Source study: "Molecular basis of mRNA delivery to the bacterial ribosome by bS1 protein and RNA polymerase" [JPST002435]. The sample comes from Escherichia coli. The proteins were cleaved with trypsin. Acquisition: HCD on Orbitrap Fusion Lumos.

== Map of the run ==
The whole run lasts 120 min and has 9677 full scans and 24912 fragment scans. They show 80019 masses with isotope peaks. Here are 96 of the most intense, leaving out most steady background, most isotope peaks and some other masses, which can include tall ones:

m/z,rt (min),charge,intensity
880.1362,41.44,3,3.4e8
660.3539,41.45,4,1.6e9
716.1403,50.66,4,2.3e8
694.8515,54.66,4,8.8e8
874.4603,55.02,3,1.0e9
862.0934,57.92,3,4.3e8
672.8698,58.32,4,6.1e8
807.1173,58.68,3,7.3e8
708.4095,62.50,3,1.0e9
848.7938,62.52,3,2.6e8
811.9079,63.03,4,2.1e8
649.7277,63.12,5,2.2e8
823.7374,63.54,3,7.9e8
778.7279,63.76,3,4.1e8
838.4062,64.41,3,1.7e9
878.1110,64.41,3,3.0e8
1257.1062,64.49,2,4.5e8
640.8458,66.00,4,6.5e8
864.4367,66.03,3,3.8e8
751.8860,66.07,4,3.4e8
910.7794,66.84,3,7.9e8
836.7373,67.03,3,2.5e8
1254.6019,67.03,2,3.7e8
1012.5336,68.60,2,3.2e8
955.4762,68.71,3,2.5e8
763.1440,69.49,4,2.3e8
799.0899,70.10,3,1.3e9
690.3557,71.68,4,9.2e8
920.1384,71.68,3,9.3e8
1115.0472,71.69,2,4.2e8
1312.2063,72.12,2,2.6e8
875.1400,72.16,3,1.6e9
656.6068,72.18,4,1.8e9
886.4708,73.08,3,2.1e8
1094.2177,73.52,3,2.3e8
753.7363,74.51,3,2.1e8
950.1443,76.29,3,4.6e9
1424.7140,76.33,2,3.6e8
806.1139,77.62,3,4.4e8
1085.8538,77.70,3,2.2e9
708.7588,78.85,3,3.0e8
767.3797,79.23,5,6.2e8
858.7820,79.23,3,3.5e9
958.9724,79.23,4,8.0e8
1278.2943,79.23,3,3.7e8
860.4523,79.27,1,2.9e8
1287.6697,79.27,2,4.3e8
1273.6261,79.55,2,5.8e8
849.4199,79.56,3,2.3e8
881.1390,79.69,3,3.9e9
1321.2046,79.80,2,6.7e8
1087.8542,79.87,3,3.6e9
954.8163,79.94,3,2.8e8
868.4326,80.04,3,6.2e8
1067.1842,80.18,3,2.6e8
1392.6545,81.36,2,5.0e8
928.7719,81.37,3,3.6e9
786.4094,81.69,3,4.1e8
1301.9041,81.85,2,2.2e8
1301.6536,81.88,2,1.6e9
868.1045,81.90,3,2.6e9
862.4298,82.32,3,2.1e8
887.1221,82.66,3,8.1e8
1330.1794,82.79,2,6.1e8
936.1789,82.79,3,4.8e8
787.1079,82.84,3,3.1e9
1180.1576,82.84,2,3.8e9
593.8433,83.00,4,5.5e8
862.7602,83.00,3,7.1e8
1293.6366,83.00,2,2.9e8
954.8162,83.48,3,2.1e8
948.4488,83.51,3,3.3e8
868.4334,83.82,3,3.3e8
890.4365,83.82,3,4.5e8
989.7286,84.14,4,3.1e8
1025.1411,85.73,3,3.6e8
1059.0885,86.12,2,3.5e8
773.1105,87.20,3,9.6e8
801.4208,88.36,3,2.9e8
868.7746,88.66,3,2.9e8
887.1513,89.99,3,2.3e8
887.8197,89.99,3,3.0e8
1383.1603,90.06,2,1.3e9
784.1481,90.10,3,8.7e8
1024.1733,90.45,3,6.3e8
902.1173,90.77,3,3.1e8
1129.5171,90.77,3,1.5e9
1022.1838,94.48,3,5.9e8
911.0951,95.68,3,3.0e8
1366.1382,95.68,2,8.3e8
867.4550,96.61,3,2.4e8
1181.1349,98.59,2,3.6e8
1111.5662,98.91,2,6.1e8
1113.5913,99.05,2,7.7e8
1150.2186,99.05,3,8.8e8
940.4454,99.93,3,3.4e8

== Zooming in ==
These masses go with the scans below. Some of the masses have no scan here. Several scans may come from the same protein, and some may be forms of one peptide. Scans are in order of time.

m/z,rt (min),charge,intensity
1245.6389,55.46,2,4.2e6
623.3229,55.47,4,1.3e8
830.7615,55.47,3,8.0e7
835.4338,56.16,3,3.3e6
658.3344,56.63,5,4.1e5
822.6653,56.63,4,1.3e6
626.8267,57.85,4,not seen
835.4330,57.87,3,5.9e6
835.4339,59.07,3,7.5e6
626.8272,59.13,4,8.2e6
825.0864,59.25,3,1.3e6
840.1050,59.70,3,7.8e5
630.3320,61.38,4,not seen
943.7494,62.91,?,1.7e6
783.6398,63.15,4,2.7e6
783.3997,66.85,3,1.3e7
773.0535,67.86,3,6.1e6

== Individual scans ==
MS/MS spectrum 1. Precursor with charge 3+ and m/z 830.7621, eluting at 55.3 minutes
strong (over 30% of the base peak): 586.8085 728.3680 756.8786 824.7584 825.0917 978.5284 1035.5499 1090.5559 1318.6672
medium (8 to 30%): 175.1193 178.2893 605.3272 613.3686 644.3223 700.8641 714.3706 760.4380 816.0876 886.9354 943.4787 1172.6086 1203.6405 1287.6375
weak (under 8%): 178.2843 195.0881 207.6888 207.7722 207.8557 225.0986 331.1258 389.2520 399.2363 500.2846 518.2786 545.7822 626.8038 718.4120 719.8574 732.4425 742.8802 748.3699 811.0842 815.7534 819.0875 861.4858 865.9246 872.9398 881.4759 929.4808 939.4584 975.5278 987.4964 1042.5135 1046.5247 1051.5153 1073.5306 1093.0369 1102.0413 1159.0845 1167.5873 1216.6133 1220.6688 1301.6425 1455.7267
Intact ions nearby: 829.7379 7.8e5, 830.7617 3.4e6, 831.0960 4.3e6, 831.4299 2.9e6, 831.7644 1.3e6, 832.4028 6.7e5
Identified fragments: y1 +R (175.1193) | y3 +TL (389.2520) | y5 +SE (605.3272) | y6 +I (718.4120) | y7 +Y (881.4759) | y8 +P (978.5284) | y9 +G (1035.5499) | y9^2 (518.2786) | y10 +H (1172.6086) | y10^2 (586.8085) | y11 +D (1287.6375) | y11^2 (644.3223) | y12^2 +L (700.8641) | y15^2 +TND (865.9246) | y16^2 +F (939.4584) | y18^2 +TL (1046.5247) | y20^2 +IE (1167.5873) | b3 +RIE (399.2363) | b4 +T (500.2846) | b5 +L (613.3686) | b6 +F (760.4380) | b7 +T (861.4858) | b8 +N (975.5278) | b9 +D (1090.5559) | b9^2 (545.7822) | b10 +L (1203.6405) | b11 +D (1318.6672) | b12 +H (1455.7267) | b12^2 (728.3680) | b13^2 +G (756.8786) | b15^2 +PY (886.9354) | b16^2 +I (943.4787) | b18^2 +SE (1051.5153) | b19^2 +T (1102.0413) | y20-NH3^2 (1159.0845) | b9-NH3 (1073.5306) | b11-NH3 (1301.6425) | b12-NH3^2 (719.8574) | b13-NH3^2 (748.3699) | b18-H2O^2 (1042.5135) | b19-H2O^2 (1093.0369) | a6 (732.4425) | p-H2O^3 (824.7584) | p-NH3^3 (825.0917) | internal-HG (195.0881) | internal-TND (331.1258)
Best match: RIETLFTNDLDHGPYISETLR
ID confidence: near certain
Source protein: DNA-directed RNA polymerase subunit beta (rpoB, P0A8V4)

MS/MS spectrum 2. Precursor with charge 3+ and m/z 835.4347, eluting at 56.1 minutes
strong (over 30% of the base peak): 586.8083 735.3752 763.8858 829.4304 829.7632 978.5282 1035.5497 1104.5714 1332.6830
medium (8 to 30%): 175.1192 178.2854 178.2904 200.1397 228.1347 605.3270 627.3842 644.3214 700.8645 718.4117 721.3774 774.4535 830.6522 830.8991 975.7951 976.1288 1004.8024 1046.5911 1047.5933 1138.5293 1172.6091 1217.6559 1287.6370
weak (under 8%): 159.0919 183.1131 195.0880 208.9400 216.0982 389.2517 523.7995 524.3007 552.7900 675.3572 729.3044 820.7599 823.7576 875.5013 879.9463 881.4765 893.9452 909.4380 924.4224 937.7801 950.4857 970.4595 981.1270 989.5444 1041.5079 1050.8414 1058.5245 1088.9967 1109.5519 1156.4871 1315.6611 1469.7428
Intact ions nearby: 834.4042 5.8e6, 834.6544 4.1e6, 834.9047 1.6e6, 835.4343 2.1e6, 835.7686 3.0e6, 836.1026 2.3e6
Against scan 1, this peptide measures about 14.02 Da heavier. Shared peaks include that scan's y7, y8, y9, y10, y10^2, y11, y11^2 and y12^2. Shifted by that mass: scan 1's b5 to 627.3842, b6 to 774.4535, b7 to 875.5013, b8 to 989.5444, b9 to 1104.5714.
Identified fragments: y1 +R (175.1192) | y3 +TL (389.2517) | y5 +SE (605.3270) | y6 +I (718.4117) | y7 +Y (881.4765) | y8 +P (978.5282) | y9 +G (1035.5497) | y10 +H (1172.6091) | y10^2 (586.8083) | y11 +D (1287.6370) | y11^2 (644.3214) | y12^2 +L (700.8645) | b5 (627.3842) | b6 +F (774.4535) | b7 +T (875.5013) | b8 +N (989.5444) | b9 +D (1104.5714) | b9^2 (552.7900) | b10 +L (1217.6559) | b11 +D (1332.6830) | b12 +H (1469.7428) | b12^2 (735.3752) | b13^2 +G (763.8858) | b15^2 +PY (893.9452) | b16^2 +I (950.4857) | b18^2 +SE (1058.5245) | b11-NH3 (1315.6611) | p-H2O^3 (829.4304) | p-NH3^3 (829.7632) | internal-HG (195.0880) | internal-TN (216.0982)
Best match: RIE(+14.02)TLFTNDLDHGPYISETLR
ID confidence: toss-up
Also possible: R(+14.02)IETLFTNDLDHGPYISETLR - long shot
The fragments leave the site open.
Source protein: DNA-directed RNA polymerase subunit beta (rpoB, P0A8V4)

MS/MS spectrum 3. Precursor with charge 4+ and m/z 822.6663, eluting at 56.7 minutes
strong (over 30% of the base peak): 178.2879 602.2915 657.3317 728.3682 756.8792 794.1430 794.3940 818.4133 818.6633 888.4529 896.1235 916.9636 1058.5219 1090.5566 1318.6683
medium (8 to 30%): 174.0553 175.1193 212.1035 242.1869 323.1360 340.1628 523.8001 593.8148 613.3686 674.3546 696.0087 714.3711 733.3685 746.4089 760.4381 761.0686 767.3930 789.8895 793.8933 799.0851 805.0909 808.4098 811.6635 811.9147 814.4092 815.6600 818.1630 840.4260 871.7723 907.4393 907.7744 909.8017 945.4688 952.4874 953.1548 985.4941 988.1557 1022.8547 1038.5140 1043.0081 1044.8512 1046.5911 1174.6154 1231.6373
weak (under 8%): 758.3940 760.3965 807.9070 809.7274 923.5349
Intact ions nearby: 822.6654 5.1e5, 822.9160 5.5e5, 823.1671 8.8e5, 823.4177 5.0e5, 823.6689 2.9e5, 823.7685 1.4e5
Relative to scan 1, the neutral mass is about 797.37 Da heavier. Recurring here: that scan's b5, b6, b9, b11, b12^2, b13^2 and y1. Shifted by that mass, divided by the ion's charge: that scan's y9^2 to 916.9636 (y16^2 here), y10^2 to 985.4941 (y17^2 here), y11^2 to 1043.0081 (y18^2 here).
Identified fragments: y1 +R (175.1193) | y5 (602.2915) | y10^2 (593.8148) | y13^2 +ISE (758.3940) | y15^2 +PY (888.4529) | y16^2 +G (916.9636) | y17^2 +H (985.4941) | y17^3 (657.3317) | y18^2 +D (1043.0081) | y19^3 +L (733.3685) | y21^3 +ND (809.7274) | b5 (613.3686) | b6 +F (760.4381) | b9 +TND (1090.5566) | b11 +LD (1318.6683) | b12^2 +H (728.3682) | b13^2 +G (756.8792) | b23^3 (896.1235) | b27^3 (1038.5140) | p-H2O^4 (818.1630) | p-NH3^4 (818.4133) | p-NH3^4 13C (818.6633)
Best match: RIETLFTNDLDHGPYISETLRVDPTNDR
ID confidence: very likely
Source protein: DNA-directed RNA polymerase subunit beta (rpoB, P0A8V4)

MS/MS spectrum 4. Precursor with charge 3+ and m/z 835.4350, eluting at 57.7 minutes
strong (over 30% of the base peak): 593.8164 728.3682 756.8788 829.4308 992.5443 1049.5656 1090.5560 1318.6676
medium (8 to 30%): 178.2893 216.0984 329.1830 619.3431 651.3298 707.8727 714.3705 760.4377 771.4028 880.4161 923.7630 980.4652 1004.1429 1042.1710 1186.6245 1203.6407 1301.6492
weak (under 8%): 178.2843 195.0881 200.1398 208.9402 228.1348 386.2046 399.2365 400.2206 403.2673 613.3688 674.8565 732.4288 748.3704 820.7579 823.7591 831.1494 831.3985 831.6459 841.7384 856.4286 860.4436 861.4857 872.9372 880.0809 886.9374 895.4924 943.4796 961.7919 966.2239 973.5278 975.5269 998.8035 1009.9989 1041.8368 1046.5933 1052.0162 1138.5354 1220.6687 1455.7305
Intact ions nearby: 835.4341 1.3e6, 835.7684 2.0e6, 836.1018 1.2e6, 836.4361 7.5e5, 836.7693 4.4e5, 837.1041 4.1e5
Identified fragments: y5 (619.3431) | y6 +I (732.4288) | y7 +Y (895.4924) | y8 +P (992.5443) | y9 +G (1049.5656) | y10 +H (1186.6245) | y10^2 (593.8164) | y11 +D (1301.6492) | y11^2 (651.3298) | y12^2 +L (707.8727) | y15^2 +TND (872.9372) | b3 +RIE (399.2365) | b5 +TL (613.3688) | b6 +F (760.4377) | b7 +T (861.4857) | b8 +N (975.5269) | b9 +D (1090.5560) | b10 +L (1203.6407) | b11 +D (1318.6676) | b12 +H (1455.7305) | b12^2 (728.3682) | b13^2 +G (756.8788) | b15^2 +PY (886.9374) | b16^2 +I (943.4796) | b13-NH3^2 (748.3704) | p-H2O^3 (829.4308) | internal-HG (195.0881) | internal-TN (216.0984)
Best match: RIETLFTNDLDHGPYISE(+14.02)TLR
ID confidence: toss-up
Also possible: RIETLFTNDLDHGPYISETLR(+14.02) - toss-up
The fragments leave the site open.
Source protein: DNA-directed RNA polymerase subunit beta (rpoB, P0A8V4)

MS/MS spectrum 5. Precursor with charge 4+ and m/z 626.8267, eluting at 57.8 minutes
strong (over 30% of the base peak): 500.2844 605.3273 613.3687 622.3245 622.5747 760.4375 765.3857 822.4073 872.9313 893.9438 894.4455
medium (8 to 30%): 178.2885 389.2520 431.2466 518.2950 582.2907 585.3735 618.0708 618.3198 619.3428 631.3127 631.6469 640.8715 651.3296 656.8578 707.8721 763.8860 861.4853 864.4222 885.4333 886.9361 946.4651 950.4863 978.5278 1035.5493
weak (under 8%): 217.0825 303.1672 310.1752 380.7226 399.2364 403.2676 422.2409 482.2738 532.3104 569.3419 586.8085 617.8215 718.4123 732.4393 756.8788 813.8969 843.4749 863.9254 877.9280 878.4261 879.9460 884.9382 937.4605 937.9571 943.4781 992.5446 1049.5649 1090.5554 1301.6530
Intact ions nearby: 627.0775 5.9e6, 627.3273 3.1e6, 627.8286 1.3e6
Identified fragments: none made
Best match: none found

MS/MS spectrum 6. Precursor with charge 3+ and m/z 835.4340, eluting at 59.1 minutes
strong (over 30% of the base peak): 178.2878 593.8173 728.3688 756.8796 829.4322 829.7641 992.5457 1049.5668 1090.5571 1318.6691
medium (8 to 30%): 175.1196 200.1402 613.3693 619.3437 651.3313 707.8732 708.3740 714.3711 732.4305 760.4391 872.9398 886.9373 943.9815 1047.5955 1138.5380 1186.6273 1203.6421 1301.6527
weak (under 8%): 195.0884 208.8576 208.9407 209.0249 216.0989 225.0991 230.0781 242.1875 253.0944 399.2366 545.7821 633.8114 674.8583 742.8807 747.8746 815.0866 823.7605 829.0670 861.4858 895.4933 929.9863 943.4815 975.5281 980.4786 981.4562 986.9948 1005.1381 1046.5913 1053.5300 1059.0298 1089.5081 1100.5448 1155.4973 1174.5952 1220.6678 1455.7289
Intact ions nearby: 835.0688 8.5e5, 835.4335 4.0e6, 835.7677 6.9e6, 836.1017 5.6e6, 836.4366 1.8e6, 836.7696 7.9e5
Relative to scan 1, this peptide measures about 14.02 Da heavier. Shared peaks include scan 1's b10, b11, b12, b12^2, b13^2, b15^2, b16^2 and y1. Moved by the same mass: scan 1's y5 to 619.3437, y6 to 732.4305, y7 to 895.4933, y8 to 992.5457, y9 to 1049.5668.
Identified fragments: y1 +R (175.1196) | y5 (619.3437) | y6 +I (732.4305) | y7 +Y (895.4933) | y8 +P (992.5457) | y9 +G (1049.5668) | y10 +H (1186.6273) | y10^2 (593.8173) | y11 +D (1301.6527) | y11^2 (651.3313) | y12^2 +L (707.8732) | y15^2 +TND (872.9398) | y18^2 +TLF (1053.5300) | y20^2 +IE (1174.5952) | b3 +RIE (399.2366) | b5 +TL (613.3693) | b6 +F (760.4391) | b7 +T (861.4858) | b8 +N (975.5281) | b9 +D (1090.5571) | b9^2 (545.7821) | b10 +L (1203.6421) | b11 +D (1318.6691) | b12 +H (1455.7289) | b12^2 (728.3688) | b13^2 +G (756.8796) | b15^2 +PY (886.9373) | b16^2 +I (943.4815) | b17^2 +S (986.9948) | b13-H2O^2 (747.8746) | b19-NH3^2 (1100.5448) | p-H2O^3 (829.4322) | p-NH3^3 (829.7641) | internal-HG (195.0884) | internal-TN (216.0989) | internal-DH-CO (225.0991) | internal-ND (230.0781) | internal-DH (253.0944) | y12^2 13C (708.3740) | b16^2 13C (943.9815)
Best match: RIETLFTNDLDHGPYISE(+14.02)TLR
ID confidence: very likely
Source protein: DNA-directed RNA polymerase subunit beta (rpoB, P0A8V4)

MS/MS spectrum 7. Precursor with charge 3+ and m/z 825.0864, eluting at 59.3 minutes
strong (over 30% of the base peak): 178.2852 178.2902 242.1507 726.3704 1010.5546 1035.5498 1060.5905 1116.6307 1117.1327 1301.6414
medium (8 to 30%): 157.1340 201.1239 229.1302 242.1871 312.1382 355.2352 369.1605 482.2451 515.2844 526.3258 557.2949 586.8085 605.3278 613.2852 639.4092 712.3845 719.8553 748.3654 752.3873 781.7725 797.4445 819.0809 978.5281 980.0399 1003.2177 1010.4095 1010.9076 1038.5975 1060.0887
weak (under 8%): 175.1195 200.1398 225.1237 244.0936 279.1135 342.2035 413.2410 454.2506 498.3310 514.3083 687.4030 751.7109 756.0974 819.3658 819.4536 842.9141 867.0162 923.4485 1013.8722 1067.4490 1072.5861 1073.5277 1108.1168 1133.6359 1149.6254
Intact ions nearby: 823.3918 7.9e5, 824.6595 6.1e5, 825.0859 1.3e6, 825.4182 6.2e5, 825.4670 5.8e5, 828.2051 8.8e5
Identified fragments: y1 +R (175.1195) | y5 (605.3278) | y8 +PYI (978.5281) | y9 +G (1035.5498) | y10^2 +H (586.8085) | b9 (1073.5277) | b11 +LD (1301.6414) | b12^2 +H (719.8553) | b13^2 +G (748.3654) | p-H2O^3 (819.0809)
Best match: RIETLFTN(-17.03)DLDHGPYISETLR
ID confidence: long shot
Source protein: DNA-directed RNA polymerase subunit beta (rpoB, P0A8V4), if the peptide is right

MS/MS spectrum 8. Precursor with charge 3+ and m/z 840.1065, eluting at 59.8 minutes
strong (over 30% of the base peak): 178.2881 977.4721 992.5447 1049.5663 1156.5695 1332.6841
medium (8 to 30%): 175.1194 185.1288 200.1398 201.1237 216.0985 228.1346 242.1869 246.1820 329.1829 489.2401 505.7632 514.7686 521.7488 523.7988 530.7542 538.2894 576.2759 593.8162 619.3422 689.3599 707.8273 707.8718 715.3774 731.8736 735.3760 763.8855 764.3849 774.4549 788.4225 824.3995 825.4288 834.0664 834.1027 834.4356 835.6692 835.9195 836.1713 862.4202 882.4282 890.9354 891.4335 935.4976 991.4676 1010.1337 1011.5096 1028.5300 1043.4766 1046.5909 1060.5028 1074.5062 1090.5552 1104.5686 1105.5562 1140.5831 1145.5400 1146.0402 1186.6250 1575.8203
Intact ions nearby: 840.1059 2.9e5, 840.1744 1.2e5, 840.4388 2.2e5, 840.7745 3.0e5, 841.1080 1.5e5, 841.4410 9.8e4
Identified fragments: y1 +R (175.1194) | y5 (619.3422) | y8 +PYI (992.5447) | y9 +G (1049.5663) | y10 +H (1186.6250) | y10^2 (593.8162) | y12^2 +LD (707.8718) | b6 (774.4549) | b9 +TND (1104.5686) | b11 +LD (1332.6841) | b12^2 +H (735.3760) | b13^2 +G (763.8855) | p-H2O^3 (834.1027) | p-NH3^3 (834.4356) | b13^2 13C (764.3849)
Best match: RIE(+14.02)TLFTNDLDHGPYISE(+14.02)TLR
ID confidence: long shot
Also possible: R(+14.02)IETLFTNDLDHGPYISE(+14.02)TLR - long shot
The fragments leave the site open.
Source protein: DNA-directed RNA polymerase subunit beta (rpoB, P0A8V4), if the peptide is right

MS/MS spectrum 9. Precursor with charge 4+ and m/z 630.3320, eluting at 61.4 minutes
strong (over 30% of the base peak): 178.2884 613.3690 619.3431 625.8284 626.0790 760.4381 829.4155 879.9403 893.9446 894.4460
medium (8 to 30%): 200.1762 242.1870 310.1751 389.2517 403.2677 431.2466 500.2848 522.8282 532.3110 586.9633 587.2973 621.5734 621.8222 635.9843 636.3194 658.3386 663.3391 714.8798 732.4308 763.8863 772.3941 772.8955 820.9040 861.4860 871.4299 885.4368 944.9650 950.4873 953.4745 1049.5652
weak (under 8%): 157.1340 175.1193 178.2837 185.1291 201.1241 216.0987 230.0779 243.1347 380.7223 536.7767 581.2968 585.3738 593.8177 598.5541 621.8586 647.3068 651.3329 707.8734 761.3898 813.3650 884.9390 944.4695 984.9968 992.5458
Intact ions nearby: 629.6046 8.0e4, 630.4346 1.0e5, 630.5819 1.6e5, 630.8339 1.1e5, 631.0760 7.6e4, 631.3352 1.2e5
Identified fragments: none made
Best match: unknown

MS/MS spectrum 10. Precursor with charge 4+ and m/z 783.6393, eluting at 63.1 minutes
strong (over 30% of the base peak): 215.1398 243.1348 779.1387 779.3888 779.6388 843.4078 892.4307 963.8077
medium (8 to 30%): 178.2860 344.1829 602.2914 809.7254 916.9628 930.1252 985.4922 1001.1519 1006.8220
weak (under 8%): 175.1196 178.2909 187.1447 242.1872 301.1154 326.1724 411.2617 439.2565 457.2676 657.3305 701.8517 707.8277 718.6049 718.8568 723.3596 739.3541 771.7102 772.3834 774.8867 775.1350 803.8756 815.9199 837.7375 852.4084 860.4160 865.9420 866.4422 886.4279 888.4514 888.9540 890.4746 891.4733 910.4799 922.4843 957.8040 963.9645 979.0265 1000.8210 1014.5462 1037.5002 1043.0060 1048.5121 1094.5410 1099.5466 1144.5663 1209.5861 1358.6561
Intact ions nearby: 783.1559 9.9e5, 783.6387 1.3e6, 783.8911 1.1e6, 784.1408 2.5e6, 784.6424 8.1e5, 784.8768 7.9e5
Against scan 3, this peptide measures about 156.11 Da lighter. Shared peaks include scan 3's y1, y5, y15^2, y16^2, y17^2, y17^3, y18^2 and y21^3. Moved by the same mass: scan 3's b5 to 457.2676 (b4 here).
Identified fragments: y1 +R (175.1196) | y5 (602.2914) | y12^2 (701.8517) | y15^2 +PYI (888.4514) | y16^2 +G (916.9628) | y17^2 +H (985.4922) | y17^3 (657.3305) | y18^2 +D (1043.0060) | y19^2 +L (1099.5466) | y20^3 +D (771.7102) | y21^3 +N (809.7254) | y22^3 +T (843.4078) | y23^3 +F (892.4307) | y24^3 +L (930.1252) | y25^3 +T (963.8077) | y26^3 +E (1006.8220) | b2 +IE (243.1348) | b3 +T (344.1829) | b4 +L (457.2676) | b3-H2O (326.1724) | b4-H2O (439.2565) | a2 (215.1398) | p-H2O^4 (779.1387) | p-NH3^4 (779.3888) | p-NH3^4 13C (779.6388) | y15^2 13C (888.9540)
Best match: IETLFTNDLDHGPYISETLRVDPTNDR
ID confidence: near certain
Source protein: DNA-directed RNA polymerase subunit beta (rpoB, P0A8V4)

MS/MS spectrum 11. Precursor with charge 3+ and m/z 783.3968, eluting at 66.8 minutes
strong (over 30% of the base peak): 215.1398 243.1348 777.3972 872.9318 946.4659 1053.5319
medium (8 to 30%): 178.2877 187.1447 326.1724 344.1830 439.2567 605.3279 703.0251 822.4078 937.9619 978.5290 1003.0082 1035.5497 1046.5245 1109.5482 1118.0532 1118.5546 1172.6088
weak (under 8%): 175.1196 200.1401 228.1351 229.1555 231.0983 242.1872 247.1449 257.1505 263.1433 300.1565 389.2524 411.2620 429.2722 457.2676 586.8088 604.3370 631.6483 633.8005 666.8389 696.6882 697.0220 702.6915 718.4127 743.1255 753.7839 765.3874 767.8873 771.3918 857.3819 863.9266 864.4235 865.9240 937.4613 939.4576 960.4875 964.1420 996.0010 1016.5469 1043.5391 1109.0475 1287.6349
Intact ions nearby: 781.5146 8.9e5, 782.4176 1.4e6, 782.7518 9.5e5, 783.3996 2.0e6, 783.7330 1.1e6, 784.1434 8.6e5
Identified fragments: none made
Best match: unidentified

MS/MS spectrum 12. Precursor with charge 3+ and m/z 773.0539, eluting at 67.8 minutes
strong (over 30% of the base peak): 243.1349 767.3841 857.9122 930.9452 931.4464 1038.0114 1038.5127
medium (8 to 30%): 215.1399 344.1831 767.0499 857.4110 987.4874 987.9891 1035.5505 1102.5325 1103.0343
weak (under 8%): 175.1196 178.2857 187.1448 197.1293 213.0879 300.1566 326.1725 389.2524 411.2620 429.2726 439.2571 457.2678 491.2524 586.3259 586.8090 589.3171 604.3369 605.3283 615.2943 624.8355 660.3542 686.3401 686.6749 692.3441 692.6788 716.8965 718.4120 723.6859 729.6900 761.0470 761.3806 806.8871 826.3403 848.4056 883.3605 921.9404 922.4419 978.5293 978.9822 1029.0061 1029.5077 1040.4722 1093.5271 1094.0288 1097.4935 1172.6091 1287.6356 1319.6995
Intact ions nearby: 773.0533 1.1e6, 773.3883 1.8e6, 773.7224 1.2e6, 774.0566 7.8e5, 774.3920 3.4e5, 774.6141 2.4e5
Against scan 1, the neutral mass is about 173.12 Da lighter. Shared peaks include that scan's y3, y5, y6, y8, y9, y10, y10^2 and y11.
Identified fragments: y1 +R (175.1196) | y3 +TL (389.2524) | y5 +SE (605.3283) | y6 +I (718.4120) | y8 +PY (978.5293) | y9 +G (1035.5505) | y10 +H (1172.6091) | y10^2 (586.8090) | y11 +D (1287.6356) | y14^2 +N(-17.03)DL (806.8871) | y15^2 +T (857.4110) | y16^2 +F (930.9452) | y17^2 +L (987.4874) | y18^2 +T (1038.0114) | y18^3 (692.3441) | y19^2 +E (1102.5325) | b2 +IE (243.1349) | b3 +T (344.1831) | b4 +L (457.2678) | b5 +F (604.3369) | y16-H2O^2 (921.9404) | y17-NH3^2 (978.9822) | y18-H2O^2 (1029.0061) | y18-NH3^2 (1029.5077) | y19-H2O^2 (1093.5271) | y19-NH3^2 (1094.0288) | b3-H2O (326.1725) | b4-H2O (439.2571) | b5-H2O (586.3259) | b15-NH3^2 (848.4056) | a2 (215.1399) | a4 (429.2726) | p-H2O^3 (767.0499) | p-NH3^3 (767.3841) | internal-ETLF (491.2524) | y18^3 13C (692.6788) | y15^2 13C (857.9122) | y16-H2O^2 13C (922.4419) | y16^2 13C (931.4464) | y17^2 13C (987.9891) | y18^2 13C (1038.5127) | y19^2 13C (1103.0343)
Best match: IETLFTN(-17.03)DLDHGPYISETLR
ID confidence: likely
Source protein: DNA-directed RNA polymerase subunit beta (rpoB, P0A8V4), if the peptide is right

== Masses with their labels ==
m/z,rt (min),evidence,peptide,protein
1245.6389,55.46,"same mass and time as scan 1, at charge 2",RIETLFTNDLDHGPYISETLR,rpoB
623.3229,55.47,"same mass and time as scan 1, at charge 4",RIETLFTNDLDHGPYISETLR,rpoB
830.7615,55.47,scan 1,RIETLFTNDLDHGPYISETLR,rpoB
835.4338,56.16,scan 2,RIE(+14.02)TLFTNDLDHGPYISETLR (site uncertain),rpoB
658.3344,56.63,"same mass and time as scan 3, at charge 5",RIETLFTNDLDHGPYISETLRVDPTNDR,rpoB
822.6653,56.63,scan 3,RIETLFTNDLDHGPYISETLRVDPTNDR,rpoB
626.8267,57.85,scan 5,unknown,-
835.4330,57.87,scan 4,RIETLFTNDLDHGPYISE(+14.02)TLR (site uncertain),rpoB
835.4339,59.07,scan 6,RIETLFTNDLDHGPYISE(+14.02)TLR,rpoB
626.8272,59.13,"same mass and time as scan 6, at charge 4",RIETLFTNDLDHGPYISE(+14.02)TLR,rpoB
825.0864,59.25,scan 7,RIETLFTN(-17.03)DLDHGPYISETLR (only a guess),"rpoB, if the peptide is right"
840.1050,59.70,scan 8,RIE(+14.02)TLFTNDLDHGPYISE(+14.02)TLR (only a guess),"rpoB, if the peptide is right"
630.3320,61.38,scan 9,unknown,-
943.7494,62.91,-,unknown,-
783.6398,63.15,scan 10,IETLFTNDLDHGPYISETLRVDPTNDR,rpoB
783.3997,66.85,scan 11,unknown,-
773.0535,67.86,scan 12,IETLFTN(-17.03)DLDHGPYISETLR (uncertain),"rpoB, if the peptide is right"

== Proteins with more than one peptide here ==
- Scans 1, 2, 3, 4, 6 and 10: 3 peptides of DNA-directed RNA polymerase subunit beta (rpoB, P0A8V4). These scans cover residues 332-359 of its 1342 residues. Scans 7, 8 and 12 may belong here too.